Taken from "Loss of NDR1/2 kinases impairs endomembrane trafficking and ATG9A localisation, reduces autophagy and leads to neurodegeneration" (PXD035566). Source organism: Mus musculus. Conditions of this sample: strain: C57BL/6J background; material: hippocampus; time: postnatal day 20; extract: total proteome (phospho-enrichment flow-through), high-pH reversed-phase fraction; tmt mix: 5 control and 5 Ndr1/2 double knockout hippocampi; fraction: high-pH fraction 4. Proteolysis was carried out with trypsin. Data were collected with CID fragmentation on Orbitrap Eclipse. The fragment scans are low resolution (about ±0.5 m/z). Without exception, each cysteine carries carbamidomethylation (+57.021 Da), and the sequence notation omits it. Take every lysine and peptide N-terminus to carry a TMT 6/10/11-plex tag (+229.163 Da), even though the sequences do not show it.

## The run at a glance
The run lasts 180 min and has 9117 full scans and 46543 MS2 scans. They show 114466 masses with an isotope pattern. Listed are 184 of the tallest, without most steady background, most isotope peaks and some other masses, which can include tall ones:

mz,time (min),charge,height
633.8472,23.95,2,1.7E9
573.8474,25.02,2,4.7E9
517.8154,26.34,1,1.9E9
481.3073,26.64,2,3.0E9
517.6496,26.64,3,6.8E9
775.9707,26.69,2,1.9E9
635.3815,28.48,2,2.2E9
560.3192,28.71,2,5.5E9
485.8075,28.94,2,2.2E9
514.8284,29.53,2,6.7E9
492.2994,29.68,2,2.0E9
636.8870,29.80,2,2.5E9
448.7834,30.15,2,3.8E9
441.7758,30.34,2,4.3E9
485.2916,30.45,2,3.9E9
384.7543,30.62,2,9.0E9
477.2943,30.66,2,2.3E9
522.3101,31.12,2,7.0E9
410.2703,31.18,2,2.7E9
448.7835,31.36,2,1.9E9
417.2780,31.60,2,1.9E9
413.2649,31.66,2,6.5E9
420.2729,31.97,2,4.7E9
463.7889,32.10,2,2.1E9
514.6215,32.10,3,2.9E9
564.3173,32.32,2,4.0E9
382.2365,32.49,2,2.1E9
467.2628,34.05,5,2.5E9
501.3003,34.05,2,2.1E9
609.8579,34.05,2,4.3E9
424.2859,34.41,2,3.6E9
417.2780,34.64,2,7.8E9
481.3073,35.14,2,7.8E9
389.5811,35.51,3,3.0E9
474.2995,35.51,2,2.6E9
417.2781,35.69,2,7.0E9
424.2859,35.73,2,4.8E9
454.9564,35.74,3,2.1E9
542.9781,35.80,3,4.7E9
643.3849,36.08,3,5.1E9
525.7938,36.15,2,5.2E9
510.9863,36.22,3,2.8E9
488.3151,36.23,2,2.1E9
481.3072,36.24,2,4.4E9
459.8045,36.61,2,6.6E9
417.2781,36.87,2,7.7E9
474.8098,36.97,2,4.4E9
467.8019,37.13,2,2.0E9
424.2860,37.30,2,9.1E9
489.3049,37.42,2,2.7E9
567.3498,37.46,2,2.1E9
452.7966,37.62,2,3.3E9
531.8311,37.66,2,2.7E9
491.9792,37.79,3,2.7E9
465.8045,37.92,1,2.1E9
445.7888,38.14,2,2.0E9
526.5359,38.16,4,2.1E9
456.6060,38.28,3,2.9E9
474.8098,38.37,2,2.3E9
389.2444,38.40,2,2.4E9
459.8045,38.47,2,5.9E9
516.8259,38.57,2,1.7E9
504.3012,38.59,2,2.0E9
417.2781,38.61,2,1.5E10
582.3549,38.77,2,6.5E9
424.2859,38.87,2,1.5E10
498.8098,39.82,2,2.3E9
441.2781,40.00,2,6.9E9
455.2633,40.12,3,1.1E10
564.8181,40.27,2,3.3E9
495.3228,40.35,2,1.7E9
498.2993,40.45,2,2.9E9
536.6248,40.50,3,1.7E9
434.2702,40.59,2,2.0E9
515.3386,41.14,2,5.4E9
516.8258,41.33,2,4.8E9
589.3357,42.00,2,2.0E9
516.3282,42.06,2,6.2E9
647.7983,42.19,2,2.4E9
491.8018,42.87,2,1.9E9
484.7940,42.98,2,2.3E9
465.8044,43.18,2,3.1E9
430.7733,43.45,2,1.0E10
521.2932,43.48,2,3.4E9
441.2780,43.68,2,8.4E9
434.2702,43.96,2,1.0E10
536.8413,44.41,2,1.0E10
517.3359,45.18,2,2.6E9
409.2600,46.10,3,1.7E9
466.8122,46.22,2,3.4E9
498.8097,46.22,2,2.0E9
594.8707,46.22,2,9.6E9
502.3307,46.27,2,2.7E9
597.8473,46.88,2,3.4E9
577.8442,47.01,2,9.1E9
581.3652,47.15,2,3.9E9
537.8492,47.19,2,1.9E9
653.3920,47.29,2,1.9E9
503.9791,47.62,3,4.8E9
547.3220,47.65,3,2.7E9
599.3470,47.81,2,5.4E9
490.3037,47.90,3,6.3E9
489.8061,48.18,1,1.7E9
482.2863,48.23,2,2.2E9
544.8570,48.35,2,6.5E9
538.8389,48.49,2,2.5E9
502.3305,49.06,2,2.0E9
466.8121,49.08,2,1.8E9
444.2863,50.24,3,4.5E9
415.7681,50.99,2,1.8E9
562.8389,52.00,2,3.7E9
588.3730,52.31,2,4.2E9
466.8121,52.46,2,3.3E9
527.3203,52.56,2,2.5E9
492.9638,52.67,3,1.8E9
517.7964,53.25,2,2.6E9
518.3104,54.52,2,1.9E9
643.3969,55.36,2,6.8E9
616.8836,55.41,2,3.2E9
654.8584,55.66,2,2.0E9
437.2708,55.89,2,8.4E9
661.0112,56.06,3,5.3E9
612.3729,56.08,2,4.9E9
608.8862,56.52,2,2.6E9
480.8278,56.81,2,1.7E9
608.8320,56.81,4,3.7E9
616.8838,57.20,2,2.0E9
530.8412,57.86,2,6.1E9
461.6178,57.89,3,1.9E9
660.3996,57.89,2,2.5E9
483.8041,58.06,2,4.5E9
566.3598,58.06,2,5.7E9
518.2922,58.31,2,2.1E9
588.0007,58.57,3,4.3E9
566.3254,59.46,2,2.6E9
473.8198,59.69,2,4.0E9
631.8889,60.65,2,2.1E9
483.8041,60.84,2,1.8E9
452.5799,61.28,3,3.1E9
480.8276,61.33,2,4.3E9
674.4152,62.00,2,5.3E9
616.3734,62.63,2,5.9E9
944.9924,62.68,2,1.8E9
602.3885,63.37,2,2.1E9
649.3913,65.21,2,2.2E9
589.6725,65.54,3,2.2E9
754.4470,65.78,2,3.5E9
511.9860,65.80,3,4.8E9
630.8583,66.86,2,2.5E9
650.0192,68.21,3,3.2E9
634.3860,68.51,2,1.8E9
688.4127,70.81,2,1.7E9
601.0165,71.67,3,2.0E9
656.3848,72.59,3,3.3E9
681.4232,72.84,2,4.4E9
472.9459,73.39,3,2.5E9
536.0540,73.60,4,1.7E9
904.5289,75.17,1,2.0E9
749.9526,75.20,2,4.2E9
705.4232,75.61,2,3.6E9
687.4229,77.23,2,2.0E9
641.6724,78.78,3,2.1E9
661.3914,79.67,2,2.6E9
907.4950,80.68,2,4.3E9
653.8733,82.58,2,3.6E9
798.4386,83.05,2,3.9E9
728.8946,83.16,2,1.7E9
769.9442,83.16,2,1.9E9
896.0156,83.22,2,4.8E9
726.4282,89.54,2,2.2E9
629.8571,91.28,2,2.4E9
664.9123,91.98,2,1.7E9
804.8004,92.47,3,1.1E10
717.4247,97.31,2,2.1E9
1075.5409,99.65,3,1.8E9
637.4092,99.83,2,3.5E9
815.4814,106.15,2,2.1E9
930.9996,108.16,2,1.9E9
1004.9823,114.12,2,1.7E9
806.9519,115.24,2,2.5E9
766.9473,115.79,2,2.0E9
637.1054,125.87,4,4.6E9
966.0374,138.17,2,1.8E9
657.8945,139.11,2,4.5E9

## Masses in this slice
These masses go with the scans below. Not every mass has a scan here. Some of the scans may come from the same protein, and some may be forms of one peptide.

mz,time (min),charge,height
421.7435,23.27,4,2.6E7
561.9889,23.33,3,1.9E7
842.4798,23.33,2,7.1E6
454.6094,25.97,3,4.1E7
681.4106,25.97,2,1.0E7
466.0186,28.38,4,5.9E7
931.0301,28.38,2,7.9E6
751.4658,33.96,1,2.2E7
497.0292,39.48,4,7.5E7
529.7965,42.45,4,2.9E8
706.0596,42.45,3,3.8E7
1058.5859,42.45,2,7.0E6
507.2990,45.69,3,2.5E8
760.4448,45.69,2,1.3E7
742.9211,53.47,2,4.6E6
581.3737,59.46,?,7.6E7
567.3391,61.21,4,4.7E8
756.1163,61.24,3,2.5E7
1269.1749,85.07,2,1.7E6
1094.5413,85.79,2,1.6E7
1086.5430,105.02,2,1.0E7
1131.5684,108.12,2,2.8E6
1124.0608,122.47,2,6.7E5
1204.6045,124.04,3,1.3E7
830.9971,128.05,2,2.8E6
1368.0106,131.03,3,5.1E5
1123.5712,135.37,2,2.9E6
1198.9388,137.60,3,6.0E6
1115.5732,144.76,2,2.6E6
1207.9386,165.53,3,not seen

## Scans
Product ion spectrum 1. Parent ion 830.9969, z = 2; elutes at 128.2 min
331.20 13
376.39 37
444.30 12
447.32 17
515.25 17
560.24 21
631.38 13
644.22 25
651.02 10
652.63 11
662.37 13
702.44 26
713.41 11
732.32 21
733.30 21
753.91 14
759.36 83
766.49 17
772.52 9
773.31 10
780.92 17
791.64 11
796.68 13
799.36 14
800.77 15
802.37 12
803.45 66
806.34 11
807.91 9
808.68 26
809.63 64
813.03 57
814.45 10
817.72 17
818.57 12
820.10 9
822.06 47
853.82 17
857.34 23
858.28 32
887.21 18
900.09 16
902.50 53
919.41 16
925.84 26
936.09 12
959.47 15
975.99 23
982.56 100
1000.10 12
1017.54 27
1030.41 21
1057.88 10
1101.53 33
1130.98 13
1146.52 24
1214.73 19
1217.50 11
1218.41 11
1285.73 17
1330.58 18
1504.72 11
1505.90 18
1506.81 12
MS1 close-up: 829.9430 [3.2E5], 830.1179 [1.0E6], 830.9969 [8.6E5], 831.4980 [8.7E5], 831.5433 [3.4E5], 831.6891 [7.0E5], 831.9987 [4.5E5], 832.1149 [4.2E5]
Sequence: TLAEDVTAALAK (prob. 99%)
Source protein: Microtubule-associated protein 2 (Map2, P20357)
Identified fragments: 331.20 is b1; 376.39 is y1; 444.30 is b2; 447.32 is y2; 515.25 is b3; 560.24 is y3; 631.38 is y4; 644.22 is b4; 702.44 is y5; 759.36 is b5; 803.45 is y6; 822.06 is precursor-H2O^2; 858.28 is b6; 902.50 is y7; 959.47 is b7; 1017.54 is y8; 1030.41 is b8; 1101.53 is b9; 1146.52 is y9; 1214.73 is b10; 1217.50 is y10; 1285.73 is b11; 1330.58 is y11

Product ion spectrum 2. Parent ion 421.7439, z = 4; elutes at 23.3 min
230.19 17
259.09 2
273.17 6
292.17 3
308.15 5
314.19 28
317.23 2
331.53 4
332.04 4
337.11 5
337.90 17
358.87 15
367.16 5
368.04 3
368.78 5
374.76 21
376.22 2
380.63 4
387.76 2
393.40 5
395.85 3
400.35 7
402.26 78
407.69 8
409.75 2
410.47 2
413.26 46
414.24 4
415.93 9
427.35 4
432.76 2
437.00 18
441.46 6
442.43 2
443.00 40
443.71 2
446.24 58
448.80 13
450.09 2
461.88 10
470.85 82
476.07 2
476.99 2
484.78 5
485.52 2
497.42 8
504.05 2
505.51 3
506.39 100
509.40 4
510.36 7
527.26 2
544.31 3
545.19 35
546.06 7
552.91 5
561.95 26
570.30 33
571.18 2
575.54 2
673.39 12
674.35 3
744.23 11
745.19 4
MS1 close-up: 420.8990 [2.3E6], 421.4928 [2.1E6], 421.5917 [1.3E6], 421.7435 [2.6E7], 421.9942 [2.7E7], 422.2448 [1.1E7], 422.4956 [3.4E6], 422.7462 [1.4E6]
Sequence: SEVQAHSPSRK (prob. 99%)
Source protein: Microtubule-associated protein 2 (Map2, P20357)
Identified fragments: 314.19 is y6^3; 317.23 is b1; 337.90 is y7^3; 358.87 is y4^2; 376.22 is y1; 402.26 is y5^2; 437.00 is b10^3; 446.24 is b2; 461.88 is y6-H2O^2; 470.85 is y6^2; 497.42 is y7-H2O^2; 506.39 is y7^2; 545.19 is b3; 546.06 is b3 iso1; 570.30 is y8^2; 673.39 is b4; 674.35 is b4 iso1; 744.23 is b5; 745.19 is b5 iso1

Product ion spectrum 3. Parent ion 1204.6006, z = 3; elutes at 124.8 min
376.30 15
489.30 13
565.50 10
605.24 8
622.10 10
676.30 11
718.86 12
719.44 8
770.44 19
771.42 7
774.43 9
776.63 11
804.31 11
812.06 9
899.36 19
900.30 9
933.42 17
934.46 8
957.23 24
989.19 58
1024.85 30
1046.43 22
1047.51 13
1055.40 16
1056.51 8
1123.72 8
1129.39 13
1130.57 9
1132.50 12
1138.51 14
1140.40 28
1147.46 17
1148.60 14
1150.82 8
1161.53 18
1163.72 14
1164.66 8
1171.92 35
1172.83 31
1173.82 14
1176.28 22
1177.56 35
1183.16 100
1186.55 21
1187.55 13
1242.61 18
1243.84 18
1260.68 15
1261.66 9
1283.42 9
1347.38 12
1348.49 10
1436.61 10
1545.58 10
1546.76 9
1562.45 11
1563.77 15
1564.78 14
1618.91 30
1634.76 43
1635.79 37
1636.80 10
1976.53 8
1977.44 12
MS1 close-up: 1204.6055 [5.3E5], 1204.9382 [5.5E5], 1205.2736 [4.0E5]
Sequence: FEVAQ[+0.9840]ELTLSSEAPQEADSFM[+15.9949]GVESGHIK (prob. 40%) or FEVAQELTLSSEAPQEADSFM[+15.9949]GVESGHIK as its M+1 isotope (prob. 35%) or FEVAQELTLSSEAPQ[+0.9840]EADSFM[+15.9949]GVESGHIK (prob. 5%)
Source protein: Microtubule-associated protein 2 (Map2, P20357), if the peptide is right
Identified fragments, taking the likeliest candidate: 376.30 is y1; 489.30 is y2; 605.24 is b3; 676.30 is b4; 770.44 is y5; 771.42 is y5 iso1; 776.63 is y12^2; 812.06 is y13^2; 899.36 is y6; 900.30 is y6 iso1; 989.19 is y16^2; 1024.85 is y17^2; 1055.40 is y8; 1056.51 is y8 iso1; 1132.50 is y19^2 or b19^2; 1176.28 is y20^2; 1283.42 is y22^2; 1436.61 is y11; 1562.45 is b27^2

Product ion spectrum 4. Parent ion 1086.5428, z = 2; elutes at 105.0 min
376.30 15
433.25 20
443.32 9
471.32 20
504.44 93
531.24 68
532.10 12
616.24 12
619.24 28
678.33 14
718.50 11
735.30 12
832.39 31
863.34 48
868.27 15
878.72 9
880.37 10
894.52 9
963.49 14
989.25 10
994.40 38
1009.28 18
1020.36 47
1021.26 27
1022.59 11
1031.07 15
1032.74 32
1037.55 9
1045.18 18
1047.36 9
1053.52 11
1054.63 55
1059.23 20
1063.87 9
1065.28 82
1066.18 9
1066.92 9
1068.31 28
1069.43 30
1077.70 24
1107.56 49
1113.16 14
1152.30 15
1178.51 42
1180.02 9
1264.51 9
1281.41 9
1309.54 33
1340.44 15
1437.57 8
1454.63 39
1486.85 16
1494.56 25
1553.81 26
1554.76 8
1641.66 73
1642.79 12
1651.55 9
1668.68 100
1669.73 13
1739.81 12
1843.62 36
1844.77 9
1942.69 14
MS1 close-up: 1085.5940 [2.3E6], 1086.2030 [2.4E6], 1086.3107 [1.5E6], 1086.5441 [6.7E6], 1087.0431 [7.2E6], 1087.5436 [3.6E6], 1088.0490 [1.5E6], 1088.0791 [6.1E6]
Sequence: VSDFGQMASGMNVDAGK (prob. 99%)
Source protein: Microtubule-associated protein 2 (Map2, P20357)
Identified fragments: 376.30 is y1; 433.25 is y2; 504.44 is y3; 531.24 is b3; 532.10 is b3 iso1; 619.24 is y4; 678.33 is b4; 718.50 is y5; 735.30 is b5; 832.39 is y6; 863.34 is b6; 963.49 is y7; 994.40 is b7; 1020.36 is y8; 1021.26 is y8 iso1; 1047.36 is b8-H2O; 1077.70 is precursor-H2O^2; 1107.56 is y9; 1178.51 is y10; 1309.54 is y11; 1340.44 is b11; 1437.57 is y12; 1454.63 is b12; 1494.56 is y13; 1641.66 is y14; 1642.79 is y14 iso1; 1651.55 is b14-NH3; 1668.68 is b14; 1669.73 is b14 iso1; 1843.62 is y16; 1844.77 is y16 iso1

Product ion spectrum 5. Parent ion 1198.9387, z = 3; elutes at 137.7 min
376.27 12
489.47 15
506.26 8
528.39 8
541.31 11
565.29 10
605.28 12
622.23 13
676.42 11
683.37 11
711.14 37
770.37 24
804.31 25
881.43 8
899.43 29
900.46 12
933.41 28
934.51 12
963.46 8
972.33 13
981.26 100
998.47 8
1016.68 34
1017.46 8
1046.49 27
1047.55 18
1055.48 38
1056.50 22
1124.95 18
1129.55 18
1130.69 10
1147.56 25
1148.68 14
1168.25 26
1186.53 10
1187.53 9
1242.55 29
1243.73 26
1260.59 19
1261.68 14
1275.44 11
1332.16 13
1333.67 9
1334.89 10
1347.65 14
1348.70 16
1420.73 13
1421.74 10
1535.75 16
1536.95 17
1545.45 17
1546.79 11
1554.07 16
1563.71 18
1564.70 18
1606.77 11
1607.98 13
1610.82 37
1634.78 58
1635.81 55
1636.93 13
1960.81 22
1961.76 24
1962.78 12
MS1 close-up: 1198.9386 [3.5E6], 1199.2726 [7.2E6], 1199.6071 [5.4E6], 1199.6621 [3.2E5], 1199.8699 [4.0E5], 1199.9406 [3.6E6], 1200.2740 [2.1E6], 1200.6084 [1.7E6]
Sequence: FEVAQELTLSSEAPQEADSFMGVESGHIK (prob. 99%)
Source protein: Microtubule-associated protein 2 (Map2, P20357)
Identified fragments: 376.27 is y1; 506.26 is b2; 528.39 is y8^2; 605.28 is b3; 622.23 is y15^3; 676.42 is b4; 683.37 is y4; 711.14 is y11^2; 770.37 is y5; 804.31 is b5; 881.43 is y6-H2O; 899.43 is y6; 900.46 is y6 iso1; 933.41 is b6; 934.51 is b6 iso1; 981.26 is y16^2; 998.47 is y7; 1016.68 is y17^2; 1046.49 is b7; 1047.55 is b7 iso1; 1055.48 is y8; 1056.50 is y8 iso1; 1124.95 is y19^2; 1129.55 is b8-H2O; 1130.69 is b8-H2O iso1; 1147.56 is b8; 1148.68 is b8 iso1; 1168.25 is y20^2; 1186.53 is y9; 1187.53 is y9 iso1; 1242.55 is b9-H2O; 1243.73 is b9-H2O iso1; 1260.59 is b9; 1261.68 is b9 iso1; 1275.44 is y22^2; 1332.16 is y23^2; 1333.67 is y10; 1347.65 is b10; 1348.70 is b23^2; 1420.73 is y11; 1421.74 is y11 iso1; 1535.75 is y12 or a12; 1545.45 is y27^2; 1546.79 is b12-NH3; 1554.07 is b27^2; 1563.71 is b12; 1564.70 is b12 iso1; 1606.77 is y13 or a13; 1634.78 is b13; 1635.81 is b13 iso1; 1960.81 is y16; 1961.76 is y16 iso1

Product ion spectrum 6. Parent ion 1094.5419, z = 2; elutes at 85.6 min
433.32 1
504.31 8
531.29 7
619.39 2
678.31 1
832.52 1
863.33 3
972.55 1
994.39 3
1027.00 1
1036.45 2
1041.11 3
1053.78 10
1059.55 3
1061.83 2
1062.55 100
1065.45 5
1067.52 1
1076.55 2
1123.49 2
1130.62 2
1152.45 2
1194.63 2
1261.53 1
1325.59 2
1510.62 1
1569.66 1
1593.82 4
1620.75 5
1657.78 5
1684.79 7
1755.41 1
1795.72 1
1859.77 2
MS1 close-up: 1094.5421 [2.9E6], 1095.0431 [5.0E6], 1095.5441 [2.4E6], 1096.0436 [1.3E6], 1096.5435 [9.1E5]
Relative to scan 4, this peptide measures about 16.00 Da heavier. Shared peaks include scan 4's b3, b4, b6, b7, y2, y3, y4 and y6. Moved by the same mass: scan 4's b14 to 1684.79, y10 to 1194.63, y14 to 1657.78.
Sequence: VSDFGQMASGM[+15.9949]NVDAGK (prob. 99%)
Source protein: Microtubule-associated protein 2 (Map2, P20357)
Identified fragments: 433.32 is y2; 504.31 is y3; 531.29 is b3; 619.39 is y4; 678.31 is b4; 832.52 is y6; 863.33 is b6; 994.39 is b7; 1065.45 is b8; 1152.45 is b9; 1194.63 is y10; 1569.66 is b13; 1657.78 is y14; 1684.79 is b14; 1795.72 is b16-NH3

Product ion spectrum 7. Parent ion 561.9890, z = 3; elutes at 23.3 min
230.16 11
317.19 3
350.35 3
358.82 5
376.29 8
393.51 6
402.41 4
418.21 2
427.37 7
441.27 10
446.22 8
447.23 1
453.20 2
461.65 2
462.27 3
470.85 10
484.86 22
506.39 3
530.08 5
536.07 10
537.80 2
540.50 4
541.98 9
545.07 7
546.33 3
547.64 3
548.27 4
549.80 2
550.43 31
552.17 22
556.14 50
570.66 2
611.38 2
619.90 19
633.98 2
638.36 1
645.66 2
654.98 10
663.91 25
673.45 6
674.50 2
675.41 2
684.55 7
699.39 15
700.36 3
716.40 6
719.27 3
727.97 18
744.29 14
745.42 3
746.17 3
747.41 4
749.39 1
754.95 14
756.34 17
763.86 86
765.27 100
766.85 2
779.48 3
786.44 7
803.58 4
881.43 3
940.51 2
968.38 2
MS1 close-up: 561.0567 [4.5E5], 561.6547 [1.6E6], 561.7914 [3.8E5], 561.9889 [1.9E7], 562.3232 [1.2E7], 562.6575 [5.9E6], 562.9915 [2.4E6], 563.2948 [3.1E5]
The same neutral mass as scan 2, in a different charge state and at about the same time. Shared peaks include that scan's b1, b2, b4, b5, y1, y5^2, y6^2 and y7^2.
Sequence: SEVQAHSPSRK (prob. 99%)
Source protein: Microtubule-associated protein 2 (Map2, P20357)
Identified fragments: 317.19 is b1; 376.29 is y1; 402.41 is y5^2; 418.21 is a2; 441.27 is b6^2; 446.22 is b2; 447.23 is b2 iso1; 470.85 is y6^2; 484.86 is b7^2; 506.39 is y7^2; 556.14 is precursor-H2O^3; 619.90 is y9^2; 654.98 is b10^2; 673.45 is b4; 674.50 is b4 iso1; 684.55 is y10^2; 699.39 is y4-NH3; 700.36 is y4-NH3 iso1; 716.40 is y4; 744.29 is b5; 745.42 is b5 iso1; 803.58 is y5; 881.43 is b6; 940.51 is y6; 968.38 is b7

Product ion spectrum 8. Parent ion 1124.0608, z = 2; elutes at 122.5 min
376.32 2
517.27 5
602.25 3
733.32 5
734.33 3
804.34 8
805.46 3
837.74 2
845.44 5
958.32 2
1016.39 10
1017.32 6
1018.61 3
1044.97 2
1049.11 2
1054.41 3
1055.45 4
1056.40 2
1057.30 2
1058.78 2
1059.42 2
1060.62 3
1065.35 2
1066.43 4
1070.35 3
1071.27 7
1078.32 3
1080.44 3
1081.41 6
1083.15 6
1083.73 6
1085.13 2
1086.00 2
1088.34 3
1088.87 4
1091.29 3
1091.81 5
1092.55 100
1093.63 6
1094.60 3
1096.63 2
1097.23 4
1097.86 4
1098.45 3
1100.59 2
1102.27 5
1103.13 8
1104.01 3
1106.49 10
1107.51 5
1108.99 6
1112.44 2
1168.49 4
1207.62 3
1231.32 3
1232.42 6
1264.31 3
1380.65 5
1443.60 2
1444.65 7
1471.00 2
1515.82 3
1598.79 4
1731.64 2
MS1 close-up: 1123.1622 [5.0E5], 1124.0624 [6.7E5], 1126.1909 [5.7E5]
Sequence: N[+0.9840]GTVMAPDLPEM[+15.9949]LDLAGTR (prob. 40%)
Source protein: Microtubule-associated protein 2 (Map2, P20357), if the peptide is right
Identified fragments: 517.27 is y5; 602.25 is b4; 733.32 is b5; 804.34 is b6; 805.46 is b6 iso1; 1016.39 is b8; 1017.32 is b8 iso1; 1100.59 is y10-H2O; 1112.44 is b9-NH3; 1443.60 is y13; 1598.79 is b13-NH3

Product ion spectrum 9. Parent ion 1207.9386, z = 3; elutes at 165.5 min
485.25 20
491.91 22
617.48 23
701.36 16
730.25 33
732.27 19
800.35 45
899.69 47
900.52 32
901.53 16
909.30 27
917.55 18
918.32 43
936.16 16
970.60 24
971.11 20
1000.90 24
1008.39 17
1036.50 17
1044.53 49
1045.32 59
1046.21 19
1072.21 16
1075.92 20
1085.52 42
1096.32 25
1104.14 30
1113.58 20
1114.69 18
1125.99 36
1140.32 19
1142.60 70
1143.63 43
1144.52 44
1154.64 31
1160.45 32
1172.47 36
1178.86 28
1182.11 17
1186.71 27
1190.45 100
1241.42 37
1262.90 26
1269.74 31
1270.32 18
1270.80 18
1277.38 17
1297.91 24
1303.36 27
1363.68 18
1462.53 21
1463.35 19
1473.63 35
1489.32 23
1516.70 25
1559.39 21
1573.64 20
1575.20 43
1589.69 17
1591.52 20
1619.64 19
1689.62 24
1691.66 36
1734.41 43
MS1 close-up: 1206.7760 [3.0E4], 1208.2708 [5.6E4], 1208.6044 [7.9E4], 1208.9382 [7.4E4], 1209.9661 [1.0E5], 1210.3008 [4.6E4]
Sequence: GVVESVVTIEDDFITVVQTTTDEGESGSHSVR (prob. 90%)
Source protein: Microtubule-associated protein 2 (Map2, P20357)
Identified fragments: 485.25 is b3; 701.36 is b5; 800.35 is b6; 899.69 is b7; 900.52 is b7 iso1; 1044.53 is y10; 1075.92 is y20^2; 1113.58 is b9; 1190.45 is y22^2; 1462.53 is y14; 1463.35 is y14 iso1; 1573.64 is y15-NH3; 1689.62 is y16

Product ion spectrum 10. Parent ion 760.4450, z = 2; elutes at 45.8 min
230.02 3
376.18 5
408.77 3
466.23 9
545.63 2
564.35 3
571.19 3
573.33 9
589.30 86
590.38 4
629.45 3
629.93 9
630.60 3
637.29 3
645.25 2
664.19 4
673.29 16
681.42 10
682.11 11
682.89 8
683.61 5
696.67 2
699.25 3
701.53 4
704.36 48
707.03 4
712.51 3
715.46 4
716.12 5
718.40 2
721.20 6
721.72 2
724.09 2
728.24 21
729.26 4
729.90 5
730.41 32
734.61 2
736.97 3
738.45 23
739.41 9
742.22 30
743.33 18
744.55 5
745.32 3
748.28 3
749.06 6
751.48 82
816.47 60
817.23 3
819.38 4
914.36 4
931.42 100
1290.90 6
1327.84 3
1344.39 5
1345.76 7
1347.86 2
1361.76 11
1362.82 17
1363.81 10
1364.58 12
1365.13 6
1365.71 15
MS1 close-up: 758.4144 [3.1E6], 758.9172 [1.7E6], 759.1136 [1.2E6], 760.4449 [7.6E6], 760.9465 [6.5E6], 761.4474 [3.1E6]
Sequence: NKDDLTLSR (prob. 99%)
Source protein: Microtubule-associated protein 2 (Map2, P20357)
Identified fragments: 466.23 is b4^2; 573.33 is b6^2; 589.30 is y5; 590.38 is y5 iso1; 629.93 is b7^2; 673.29 is b8^2 or a2; 701.53 is b2; 704.36 is y6; 751.48 is precursor-H2O^2; 816.47 is b3; 819.38 is y7; 931.42 is b4; 1327.84 is b8-H2O; 1345.76 is b8

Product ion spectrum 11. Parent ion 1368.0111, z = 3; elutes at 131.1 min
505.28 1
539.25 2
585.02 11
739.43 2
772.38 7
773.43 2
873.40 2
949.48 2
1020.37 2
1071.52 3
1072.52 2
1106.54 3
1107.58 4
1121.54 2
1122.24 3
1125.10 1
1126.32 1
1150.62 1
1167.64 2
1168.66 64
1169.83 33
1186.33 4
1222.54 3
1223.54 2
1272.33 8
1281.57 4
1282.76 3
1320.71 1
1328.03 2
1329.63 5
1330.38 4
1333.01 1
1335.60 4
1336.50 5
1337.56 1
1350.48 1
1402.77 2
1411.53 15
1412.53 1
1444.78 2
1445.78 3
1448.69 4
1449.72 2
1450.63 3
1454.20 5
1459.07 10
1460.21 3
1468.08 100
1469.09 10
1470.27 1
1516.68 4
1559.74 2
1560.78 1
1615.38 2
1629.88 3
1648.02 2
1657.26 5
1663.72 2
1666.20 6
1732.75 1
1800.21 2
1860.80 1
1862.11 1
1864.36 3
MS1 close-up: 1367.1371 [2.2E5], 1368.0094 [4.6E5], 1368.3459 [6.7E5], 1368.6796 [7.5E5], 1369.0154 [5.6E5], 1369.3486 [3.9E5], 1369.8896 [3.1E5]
Sequence: GHDLSPLASDILTNTSGSMDEGDDYLPPTTPAVEK (prob. 99%)
Source protein: Microtubule-associated protein 2 (Map2, P20357)
Identified fragments: 585.02 is y9^2; 772.38 is y5; 773.43 is y5 iso1; 873.40 is y6; 949.48 is b7; 1071.52 is y8; 1072.52 is y8 iso1; 1107.58 is b9; 1121.54 is b20^2; 1168.66 is y9; 1169.83 is y9 iso1; 1222.54 is b10; 1223.54 is b10 iso1; 1272.33 is b23^2; 1281.57 is y10; 1282.76 is y10 iso1; 1328.03 is y23^2; 1329.63 is b24^2; 1335.60 is b11; 1411.53 is b25^2; 1444.78 is y11; 1448.69 is b12; 1449.72 is b12 iso1; 1459.07 is b26-NH3^2 or b26-H2O^2; 1468.08 is b26^2; 1559.74 is y12; 1560.78 is y12 iso1; 1615.38 is b29^2; 1666.20 is b30^2

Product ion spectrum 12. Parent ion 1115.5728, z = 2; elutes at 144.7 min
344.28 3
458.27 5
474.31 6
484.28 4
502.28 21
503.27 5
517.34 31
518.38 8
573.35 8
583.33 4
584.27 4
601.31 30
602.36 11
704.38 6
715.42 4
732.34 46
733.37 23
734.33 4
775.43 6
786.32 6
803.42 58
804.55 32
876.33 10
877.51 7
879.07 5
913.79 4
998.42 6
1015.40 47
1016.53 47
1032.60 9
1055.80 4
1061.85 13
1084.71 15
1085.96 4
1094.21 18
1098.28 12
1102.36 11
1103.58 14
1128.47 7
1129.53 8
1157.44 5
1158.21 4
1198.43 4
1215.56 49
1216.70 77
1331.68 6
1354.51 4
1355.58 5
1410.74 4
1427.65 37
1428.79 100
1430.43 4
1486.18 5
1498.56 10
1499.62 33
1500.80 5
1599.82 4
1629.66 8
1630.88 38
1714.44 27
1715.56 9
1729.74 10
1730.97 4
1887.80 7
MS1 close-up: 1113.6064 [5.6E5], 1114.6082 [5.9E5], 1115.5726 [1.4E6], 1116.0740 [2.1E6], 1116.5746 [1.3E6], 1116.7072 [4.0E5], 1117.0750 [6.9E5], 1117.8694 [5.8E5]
Sequence: NGTVMAPDLPEMLDLAGTR (prob. 99%)
Source protein: Microtubule-associated protein 2 (Map2, P20357)
Identified fragments: 344.28 is b1; 474.31 is a3; 484.28 is b3-H2O; 502.28 is b3; 517.34 is y5; 518.38 is y5 iso1; 573.35 is a4; 583.33 is b4-H2O; 601.31 is b4; 602.36 is b4 iso1; 704.38 is a5; 715.42 is b5-NH3; 732.34 is b5; 733.37 is b5 iso1; 775.43 is a6; 786.32 is b6-NH3; 803.42 is b6; 804.55 is b6 iso1; 876.33 is y8; 998.42 is b8-NH3; 1015.40 is b8; 1102.36 is y10; 1128.47 is b9; 1215.56 is y11; 1354.51 is b11; 1410.74 is y13-NH3; 1427.65 is y13; 1498.56 is y14; 1629.66 is y15

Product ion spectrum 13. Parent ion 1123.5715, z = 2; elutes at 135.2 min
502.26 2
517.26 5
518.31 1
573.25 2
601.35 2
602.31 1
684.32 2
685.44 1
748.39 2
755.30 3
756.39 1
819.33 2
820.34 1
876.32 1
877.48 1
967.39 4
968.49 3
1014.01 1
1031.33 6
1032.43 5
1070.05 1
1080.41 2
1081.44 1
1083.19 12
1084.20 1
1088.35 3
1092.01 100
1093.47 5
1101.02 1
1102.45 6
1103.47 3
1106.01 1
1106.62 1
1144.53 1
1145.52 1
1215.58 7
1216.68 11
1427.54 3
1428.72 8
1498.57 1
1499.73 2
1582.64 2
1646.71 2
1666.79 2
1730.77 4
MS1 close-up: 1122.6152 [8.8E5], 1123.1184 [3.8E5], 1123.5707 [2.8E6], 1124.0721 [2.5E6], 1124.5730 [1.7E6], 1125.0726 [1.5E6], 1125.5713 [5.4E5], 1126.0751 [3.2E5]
Relative to scan 12, the neutral mass is about 16.00 Da heavier. Recurring here: scan 12's b4, y5, y10, y11 and y13. Moved by the same mass: scan 12's b6 to 819.33, b8 to 1031.33, b9 to 1144.53.
Sequence: NGTVM[+15.9949]APDLPEMLDLAGTR (prob. 90%)
Source protein: Microtubule-associated protein 2 (Map2, P20357)
Identified fragments: 517.26 is y5; 518.31 is y5 iso1; 601.35 is b4; 602.31 is b4 iso1; 819.33 is b6; 820.34 is b6 iso1; 1031.33 is b8; 1032.43 is b8 iso1; 1102.45 is y10; 1103.47 is y10 iso1; 1144.53 is b9; 1215.58 is y11; 1427.54 is y13

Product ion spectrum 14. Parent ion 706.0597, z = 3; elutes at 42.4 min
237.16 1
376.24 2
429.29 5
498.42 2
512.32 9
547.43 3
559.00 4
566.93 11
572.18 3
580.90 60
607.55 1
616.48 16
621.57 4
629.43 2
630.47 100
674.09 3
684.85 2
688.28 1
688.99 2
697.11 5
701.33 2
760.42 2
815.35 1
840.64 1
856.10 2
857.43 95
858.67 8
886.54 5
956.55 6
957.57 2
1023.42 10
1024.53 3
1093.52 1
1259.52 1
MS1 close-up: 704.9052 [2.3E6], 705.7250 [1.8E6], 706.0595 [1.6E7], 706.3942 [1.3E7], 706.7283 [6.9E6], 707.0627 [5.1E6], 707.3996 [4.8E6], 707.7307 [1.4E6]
Sequence: VGSLDNAHHVPGGGNVK (prob. 99%)
Source protein: Microtubule-associated protein 2 (Map2, P20357)
Identified fragments: 376.24 is y1; 429.29 is y7^2; 512.32 is b8^2; 547.43 is y9^2; 580.90 is b9^2; 630.47 is b10^2; 701.33 is b5; 760.42 is y6; 857.43 is y7; 886.54 is b7; 956.55 is y8; 957.57 is y8 iso1; 1023.42 is b8; 1024.53 is b8 iso1; 1093.52 is y9

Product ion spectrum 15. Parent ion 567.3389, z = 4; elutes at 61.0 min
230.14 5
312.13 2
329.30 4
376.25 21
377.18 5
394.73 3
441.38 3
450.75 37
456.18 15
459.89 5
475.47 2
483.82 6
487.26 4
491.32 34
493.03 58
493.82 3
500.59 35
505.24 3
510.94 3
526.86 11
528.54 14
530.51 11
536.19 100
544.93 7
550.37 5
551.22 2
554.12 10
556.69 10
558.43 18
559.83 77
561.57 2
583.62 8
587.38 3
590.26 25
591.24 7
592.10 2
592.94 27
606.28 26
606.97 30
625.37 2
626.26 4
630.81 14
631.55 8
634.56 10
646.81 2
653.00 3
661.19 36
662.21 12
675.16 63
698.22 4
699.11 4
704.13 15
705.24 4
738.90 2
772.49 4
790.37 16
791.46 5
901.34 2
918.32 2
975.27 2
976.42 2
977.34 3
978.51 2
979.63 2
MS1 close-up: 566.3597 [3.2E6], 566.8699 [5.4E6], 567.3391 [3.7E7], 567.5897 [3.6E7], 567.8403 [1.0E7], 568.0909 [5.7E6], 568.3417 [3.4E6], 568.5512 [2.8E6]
Sequence: VTKPDLVHQEAVDK (prob. 99%)
Source protein: Microtubule-associated protein 2 (Map2, P20357)
Identified fragments: 329.30 is b1; 376.25 is y1; 377.18 is y1 iso1; 491.32 is y2; 493.03 is b9^3; 500.59 is b5^2; 528.54 is y7^2; 536.19 is b10^3; 556.69 is b6^2; 559.83 is b11^3; 590.26 is y3; 591.24 is y3 iso1; 592.94 is b12^3; 606.28 is b7^2; 634.56 is y9^2; 661.19 is y4; 662.21 is y4 iso1; 675.16 is b8^2; 738.90 is b9^2; 790.37 is y5; 791.46 is y5 iso1

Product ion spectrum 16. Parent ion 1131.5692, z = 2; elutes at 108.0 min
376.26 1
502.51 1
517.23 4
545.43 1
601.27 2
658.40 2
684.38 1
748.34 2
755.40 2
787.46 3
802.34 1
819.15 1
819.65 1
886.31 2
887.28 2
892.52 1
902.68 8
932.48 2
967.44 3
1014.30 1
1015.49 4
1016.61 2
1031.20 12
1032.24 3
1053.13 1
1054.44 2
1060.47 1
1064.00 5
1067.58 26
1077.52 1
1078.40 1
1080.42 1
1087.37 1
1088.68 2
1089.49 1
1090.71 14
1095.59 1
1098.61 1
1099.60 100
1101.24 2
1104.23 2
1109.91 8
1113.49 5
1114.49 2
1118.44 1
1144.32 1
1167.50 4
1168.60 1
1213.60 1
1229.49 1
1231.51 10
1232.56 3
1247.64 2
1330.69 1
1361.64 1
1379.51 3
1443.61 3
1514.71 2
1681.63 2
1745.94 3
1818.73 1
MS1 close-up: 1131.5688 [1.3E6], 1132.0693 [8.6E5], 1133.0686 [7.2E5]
Relative to scan 13, this peptide measures about 16.00 Da heavier. The peaks in common include that scan's b8 and y5. Shifted by that mass: scan 13's y11 to 1231.51, y13 to 1443.61.
Sequence: NGTVM[+15.9949]APDLPEM[+15.9949]LDLAGTR (prob. 90%)
Source protein: Microtubule-associated protein 2 (Map2, P20357)
Identified fragments: 517.23 is y5; 748.34 is b5; 802.34 is b6-NH3; 1031.20 is b8; 1032.24 is b8 iso1; 1231.51 is y11; 1232.56 is y11 iso1; 1443.61 is y13; 1745.94 is b14

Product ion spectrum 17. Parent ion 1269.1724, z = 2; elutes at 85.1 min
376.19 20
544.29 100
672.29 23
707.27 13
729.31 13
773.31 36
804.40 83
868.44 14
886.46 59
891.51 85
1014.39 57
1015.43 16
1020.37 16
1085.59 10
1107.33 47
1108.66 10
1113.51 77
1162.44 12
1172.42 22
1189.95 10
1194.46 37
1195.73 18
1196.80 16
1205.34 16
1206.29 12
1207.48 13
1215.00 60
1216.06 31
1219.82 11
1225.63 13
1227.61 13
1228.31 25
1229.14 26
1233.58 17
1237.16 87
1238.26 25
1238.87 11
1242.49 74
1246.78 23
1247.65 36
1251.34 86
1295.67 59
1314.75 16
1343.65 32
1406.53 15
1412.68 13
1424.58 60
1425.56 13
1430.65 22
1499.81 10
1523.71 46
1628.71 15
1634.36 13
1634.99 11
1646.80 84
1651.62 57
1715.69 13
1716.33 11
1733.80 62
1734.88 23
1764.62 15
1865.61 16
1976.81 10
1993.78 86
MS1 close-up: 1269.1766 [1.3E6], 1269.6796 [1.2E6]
Sequence: VTGGQTIQVETSSESP[+15.9949]FPAK (prob. 50%) or VTGGQTIQVETSSESPFP[+15.9949]AK (prob. 20%)
The doubt is over which residue is modified.
Source protein: Microtubule-associated protein 2 (Map2, P20357), if the peptide is right
Identified fragments, taking the likeliest candidate: 376.19 is y1; 544.29 is y3 or b4; 672.29 is b5; 773.31 is b6; 804.40 is y5; 868.44 is b7-H2O; 886.46 is b7; 891.51 is y6; 1014.39 is b8; 1015.43 is b8 iso1; 1020.37 is y7; 1085.59 is a9; 1107.33 is y8; 1113.51 is b9; 1194.46 is y9; 1225.63 is b10-NH3; 1242.49 is b10; 1295.67 is y10; 1343.65 is b11; 1406.53 is y11-H2O; 1412.68 is b12-H2O; 1424.58 is y11; 1425.56 is y11 iso1; 1430.65 is b12; 1499.81 is b13-H2O; 1523.71 is y12; 1628.71 is b14-H2O; 1646.80 is b14; 1651.62 is y13; 1715.69 is b15-H2O; 1733.80 is b15; 1734.88 is b15 iso1; 1764.62 is y14; 1976.81 is b17-NH3 or y16-NH3; 1993.78 is y16

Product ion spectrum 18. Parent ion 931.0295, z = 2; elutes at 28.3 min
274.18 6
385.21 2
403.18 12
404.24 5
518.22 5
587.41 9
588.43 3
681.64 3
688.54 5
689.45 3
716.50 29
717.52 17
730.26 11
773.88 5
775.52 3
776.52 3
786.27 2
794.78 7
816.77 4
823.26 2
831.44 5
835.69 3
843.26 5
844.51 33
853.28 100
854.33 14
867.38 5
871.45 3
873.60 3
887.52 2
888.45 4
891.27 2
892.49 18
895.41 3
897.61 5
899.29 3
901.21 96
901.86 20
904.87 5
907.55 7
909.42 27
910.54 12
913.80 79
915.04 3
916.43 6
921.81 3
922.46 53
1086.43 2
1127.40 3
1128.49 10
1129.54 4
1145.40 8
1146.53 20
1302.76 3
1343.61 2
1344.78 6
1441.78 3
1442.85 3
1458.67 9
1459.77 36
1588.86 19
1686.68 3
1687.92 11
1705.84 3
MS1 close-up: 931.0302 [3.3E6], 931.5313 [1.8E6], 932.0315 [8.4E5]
Sequence: KEPSTVSRDEVR (prob. 99%)
Source protein: Microtubule-associated protein 2 (Map2, P20357)
Identified fragments: 274.18 is y2; 385.21 is y3-H2O; 403.18 is y3; 404.24 is y3 iso1; 518.22 is y4; 587.41 is b1; 588.43 is b1 iso1; 688.54 is a2; 716.50 is b2; 717.52 is b2 iso1; 730.26 is b9^2; 843.26 is y7-NH3; 922.46 is precursor-H2O^2; 1127.40 is y10-H2O; 1128.49 is y10-NH3; 1129.54 is y10-NH3 iso1; 1145.40 is y10; 1343.61 is b8; 1441.78 is b9-NH3; 1442.85 is b9-NH3 iso1; 1458.67 is b9

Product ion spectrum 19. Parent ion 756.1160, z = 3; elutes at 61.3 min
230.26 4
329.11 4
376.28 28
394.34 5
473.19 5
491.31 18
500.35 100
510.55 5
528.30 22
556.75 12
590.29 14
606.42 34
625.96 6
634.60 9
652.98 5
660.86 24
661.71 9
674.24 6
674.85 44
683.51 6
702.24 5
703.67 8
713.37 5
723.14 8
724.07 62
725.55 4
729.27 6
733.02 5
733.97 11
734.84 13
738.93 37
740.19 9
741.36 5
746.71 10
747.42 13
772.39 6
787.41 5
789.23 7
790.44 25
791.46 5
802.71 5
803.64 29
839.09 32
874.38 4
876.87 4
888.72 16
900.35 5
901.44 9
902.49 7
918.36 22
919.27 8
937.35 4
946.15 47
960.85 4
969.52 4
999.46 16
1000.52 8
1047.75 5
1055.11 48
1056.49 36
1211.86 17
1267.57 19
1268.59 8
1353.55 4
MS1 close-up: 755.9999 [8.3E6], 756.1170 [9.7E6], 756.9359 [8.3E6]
Same neutral mass as scan 15, at another charge and at about the same time. Shared peaks include scan 15's b8^2, b9^2, y1, y2, y3, y5, y7^2 and y9^2.
Sequence: VTKPDLVHQEAVDK (prob. 99%)
Source protein: Microtubule-associated protein 2 (Map2, P20357)
Identified fragments: 329.11 is b1; 376.28 is y1; 394.34 is b3^2; 473.19 is y2-H2O; 491.31 is y2; 500.35 is b5^2; 528.30 is y7^2; 556.75 is b6^2; 590.29 is y3; 606.42 is b7^2; 634.60 is y9^2; 674.85 is b8^2; 738.93 is b9^2; 740.19 is y11^2; 772.39 is y5-H2O; 787.41 is b3; 790.44 is y5; 791.46 is y5 iso1; 803.64 is b10^2; 839.09 is b11^2; 888.72 is b12^2; 900.35 is y6-H2O; 901.44 is y6-NH3; 918.36 is y6; 946.15 is b13^2; 969.52 is y13^2; 999.46 is b5; 1000.52 is b5 iso1; 1211.86 is b7; 1267.57 is y9; 1268.59 is y9 iso1

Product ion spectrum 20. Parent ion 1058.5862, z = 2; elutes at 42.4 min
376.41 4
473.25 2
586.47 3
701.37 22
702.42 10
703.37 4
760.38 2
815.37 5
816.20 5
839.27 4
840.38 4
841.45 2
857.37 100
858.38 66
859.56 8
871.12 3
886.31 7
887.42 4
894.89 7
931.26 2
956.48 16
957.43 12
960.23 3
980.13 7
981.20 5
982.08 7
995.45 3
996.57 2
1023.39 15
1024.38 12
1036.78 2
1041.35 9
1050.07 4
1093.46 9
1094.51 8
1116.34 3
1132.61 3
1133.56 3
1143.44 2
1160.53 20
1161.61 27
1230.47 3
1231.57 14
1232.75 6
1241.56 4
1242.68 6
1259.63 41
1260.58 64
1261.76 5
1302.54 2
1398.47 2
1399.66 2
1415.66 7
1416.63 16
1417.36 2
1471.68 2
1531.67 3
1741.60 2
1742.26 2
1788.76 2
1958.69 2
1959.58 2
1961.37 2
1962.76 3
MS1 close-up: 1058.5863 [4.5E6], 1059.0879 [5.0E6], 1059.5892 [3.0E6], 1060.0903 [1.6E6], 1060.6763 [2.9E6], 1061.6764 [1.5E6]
The same neutral mass as scan 14, in a different charge state and at about the same time. The peaks in common include scan 14's b5, b7, b8, y1, y6, y7, y8 and y9.
Sequence: VGSLDNAHHVPGGGNVK (prob. 99%)
Source protein: Microtubule-associated protein 2 (Map2, P20357)
Identified fragments: 376.41 is y1; 473.25 is b3; 586.47 is b4; 701.37 is b5; 702.42 is b5 iso1; 760.38 is y6; 815.37 is b6; 839.27 is y7-H2O; 840.38 is y7-NH3; 841.45 is y7-NH3 iso1; 857.37 is y7; 858.38 is y7 iso1; 886.31 is b7; 887.42 is b7 iso1; 956.48 is y8; 957.43 is y8 iso1; 995.45 is a8; 1023.39 is b8; 1024.38 is b8 iso1; 1093.46 is y9; 1094.51 is y9 iso1; 1132.61 is a9; 1143.44 is b9-NH3; 1160.53 is b9; 1230.47 is y10; 1231.57 is a10; 1241.56 is b10-H2O; 1242.68 is b10-NH3; 1259.63 is b10; 1415.66 is y12

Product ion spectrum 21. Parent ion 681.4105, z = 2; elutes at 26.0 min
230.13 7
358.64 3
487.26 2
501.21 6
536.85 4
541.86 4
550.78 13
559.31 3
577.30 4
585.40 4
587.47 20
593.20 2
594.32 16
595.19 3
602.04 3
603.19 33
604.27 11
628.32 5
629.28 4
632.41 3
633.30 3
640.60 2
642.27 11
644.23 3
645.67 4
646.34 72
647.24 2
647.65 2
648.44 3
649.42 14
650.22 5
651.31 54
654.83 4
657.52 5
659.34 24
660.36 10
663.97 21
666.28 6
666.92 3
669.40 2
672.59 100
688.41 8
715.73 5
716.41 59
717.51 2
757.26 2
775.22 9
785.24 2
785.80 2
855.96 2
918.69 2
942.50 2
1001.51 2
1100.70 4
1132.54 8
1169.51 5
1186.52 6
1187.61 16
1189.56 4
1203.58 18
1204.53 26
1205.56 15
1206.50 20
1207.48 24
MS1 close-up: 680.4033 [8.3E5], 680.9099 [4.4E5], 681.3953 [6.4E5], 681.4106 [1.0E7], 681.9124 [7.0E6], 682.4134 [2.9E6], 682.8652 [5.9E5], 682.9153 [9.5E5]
Compared with scan 18, this peptide measures about 499.24 Da lighter. Recurring here: scan 18's b1 and b2. Shifted by that mass: that scan's y10 to 646.34 (y6 here).
Sequence: KEPSTVSR (prob. 99%)
Source protein: Microtubule-associated protein 2 (Map2, P20357)
Identified fragments: 550.78 is b6^2; 559.31 is a1; 587.47 is b1; 594.32 is b7^2; 628.32 is y6-H2O; 646.34 is y6; 647.24 is y6 iso1; 672.59 is precursor-H2O^2; 688.41 is a2; 716.41 is b2; 717.51 is b2 iso1; 757.26 is y7-H2O; 775.22 is y7; 1001.51 is b5; 1100.70 is b6; 1187.61 is b7

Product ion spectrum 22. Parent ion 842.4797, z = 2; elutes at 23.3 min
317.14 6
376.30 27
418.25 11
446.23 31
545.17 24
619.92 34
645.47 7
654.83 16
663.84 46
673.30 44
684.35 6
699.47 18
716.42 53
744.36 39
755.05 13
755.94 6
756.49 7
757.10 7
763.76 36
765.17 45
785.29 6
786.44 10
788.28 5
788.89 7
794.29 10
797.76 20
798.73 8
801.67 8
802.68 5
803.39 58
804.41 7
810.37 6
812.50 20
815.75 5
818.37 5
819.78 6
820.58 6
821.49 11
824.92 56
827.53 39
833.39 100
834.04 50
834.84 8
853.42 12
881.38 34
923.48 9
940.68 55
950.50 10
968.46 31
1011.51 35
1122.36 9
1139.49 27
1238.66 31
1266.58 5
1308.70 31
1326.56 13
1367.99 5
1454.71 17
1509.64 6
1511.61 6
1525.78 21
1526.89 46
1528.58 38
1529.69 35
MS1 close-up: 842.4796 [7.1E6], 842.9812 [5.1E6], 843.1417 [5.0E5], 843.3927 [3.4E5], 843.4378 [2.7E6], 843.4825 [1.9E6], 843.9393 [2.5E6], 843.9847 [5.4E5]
The same neutral mass as scan 7, at another charge and at about the same time. Shared peaks include that scan's b7, b10^2, y1, y4, y5, y6, y9^2 and y10^2.
Sequence: SEVQAHSPSRK (prob. 99%)
Source protein: Microtubule-associated protein 2 (Map2, P20357)
Identified fragments: 317.14 is b1; 376.30 is y1; 418.25 is a2; 446.23 is b2; 545.17 is b3; 619.92 is y9^2; 645.47 is a4; 654.83 is b10^2; 673.30 is b4; 684.35 is y10^2; 699.47 is y4-NH3; 716.42 is y4; 744.36 is b5; 785.29 is y5-H2O; 786.44 is y5-NH3; 803.39 is y5; 804.41 is y5 iso1; 833.39 is precursor-H2O^2; 853.42 is a6; 881.38 is b6; 923.48 is y6-NH3; 940.68 is y6; 950.50 is b7-H2O; 968.46 is b7; 1011.51 is y7; 1139.49 is y8; 1238.66 is y9; 1308.70 is b10

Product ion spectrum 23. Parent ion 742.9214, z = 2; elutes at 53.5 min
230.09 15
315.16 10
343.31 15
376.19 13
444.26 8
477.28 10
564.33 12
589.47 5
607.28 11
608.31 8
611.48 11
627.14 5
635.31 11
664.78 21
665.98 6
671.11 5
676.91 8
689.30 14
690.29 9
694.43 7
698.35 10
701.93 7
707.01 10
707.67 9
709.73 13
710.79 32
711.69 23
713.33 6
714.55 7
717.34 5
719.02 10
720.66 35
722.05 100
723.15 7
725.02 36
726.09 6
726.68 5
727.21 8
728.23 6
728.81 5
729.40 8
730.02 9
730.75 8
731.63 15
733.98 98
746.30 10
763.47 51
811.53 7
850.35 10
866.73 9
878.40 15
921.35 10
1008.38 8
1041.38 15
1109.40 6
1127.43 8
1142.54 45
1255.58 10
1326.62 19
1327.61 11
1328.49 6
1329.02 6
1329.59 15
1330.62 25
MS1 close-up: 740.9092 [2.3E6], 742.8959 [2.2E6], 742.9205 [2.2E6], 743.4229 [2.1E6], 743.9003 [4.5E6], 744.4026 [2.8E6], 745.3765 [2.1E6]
Sequence: ITYDQASTK (prob. 99%)
Source protein: Microtubule-associated protein 2 (Map2, P20357)
Identified fragments: 315.16 is a1; 343.31 is b1; 376.19 is y1; 444.26 is b2; 477.28 is y2; 564.33 is y3; 607.28 is b3; 635.31 is y4; 694.43 is a4; 733.98 is precursor-H2O^2; 746.30 is y5-NH3; 763.47 is y5; 850.35 is b5; 878.40 is y6; 921.35 is b6; 1008.38 is b7; 1041.38 is y7; 1109.40 is b8; 1142.54 is y8

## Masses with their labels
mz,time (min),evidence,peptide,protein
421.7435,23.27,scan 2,SEVQAHSPSRK,Map2
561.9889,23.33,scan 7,SEVQAHSPSRK,Map2
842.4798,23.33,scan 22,SEVQAHSPSRK,Map2
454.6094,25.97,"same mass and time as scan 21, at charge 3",KEPSTVSR,Map2
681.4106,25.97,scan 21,KEPSTVSR,Map2
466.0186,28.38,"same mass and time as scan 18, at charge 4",KEPSTVSRDEVR,Map2
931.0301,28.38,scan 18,KEPSTVSRDEVR,Map2
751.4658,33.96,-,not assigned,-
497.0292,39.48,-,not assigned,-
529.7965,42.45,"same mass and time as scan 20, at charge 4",VGSLDNAHHVPGGGNVK,Map2
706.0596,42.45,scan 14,VGSLDNAHHVPGGGNVK,Map2
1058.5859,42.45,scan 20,VGSLDNAHHVPGGGNVK,Map2
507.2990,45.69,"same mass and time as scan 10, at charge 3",NKDDLTLSR,Map2
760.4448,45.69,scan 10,NKDDLTLSR,Map2
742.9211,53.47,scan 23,ITYDQASTK,Map2
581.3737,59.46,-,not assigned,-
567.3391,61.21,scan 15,VTKPDLVHQEAVDK,Map2
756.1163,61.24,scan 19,VTKPDLVHQEAVDK,Map2
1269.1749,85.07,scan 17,VTGGQTIQVETSSESP[+15.9949]FPAK (uncertain),"Map2, if the peptide is right"
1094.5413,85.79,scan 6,VSDFGQMASGM[+15.9949]NVDAGK,Map2
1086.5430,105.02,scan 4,VSDFGQMASGMNVDAGK,Map2
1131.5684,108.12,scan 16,NGTVM[+15.9949]APDLPEM[+15.9949]LDLAGTR,Map2
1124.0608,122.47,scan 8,N[+0.9840]GTVMAPDLPEM[+15.9949]LDLAGTR (only a guess),"Map2, if the peptide is right"
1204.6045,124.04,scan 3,FEVAQ[+0.9840]ELTLSSEAPQEADSFM[+15.9949]GVESGHIK (only a guess),"Map2, if the peptide is right"
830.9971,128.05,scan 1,TLAEDVTAALAK,Map2
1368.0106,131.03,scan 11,GHDLSPLASDILTNTSGSMDEGDDYLPPTTPAVEK,Map2
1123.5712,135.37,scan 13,NGTVM[+15.9949]APDLPEMLDLAGTR,Map2
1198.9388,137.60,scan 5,FEVAQELTLSSEAPQEADSFMGVESGHIK,Map2
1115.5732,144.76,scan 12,NGTVMAPDLPEMLDLAGTR,Map2
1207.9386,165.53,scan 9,GVVESVVTIEDDFITVVQTTTDEGESGSHSVR,Map2

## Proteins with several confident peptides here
- Scans 1, 2, 4, 5, 6, 7, 9, 10, 11, 12, 13, 14, 15, 16, 18, 19, 20, 21, 22 and 23: 13 peptides of Microtubule-associated protein 2 (Map2, P20357). These scans cover residues 678-686, 722-756, 800-818, 996-1004, 1056-1072, 1078-1106, 1120-1133, 1285-1316, 1453-1464, 1479-1489, 1741-1757 and 1814-1825 of its 1828 residues. Scans 3, 8 and 17 may belong here too.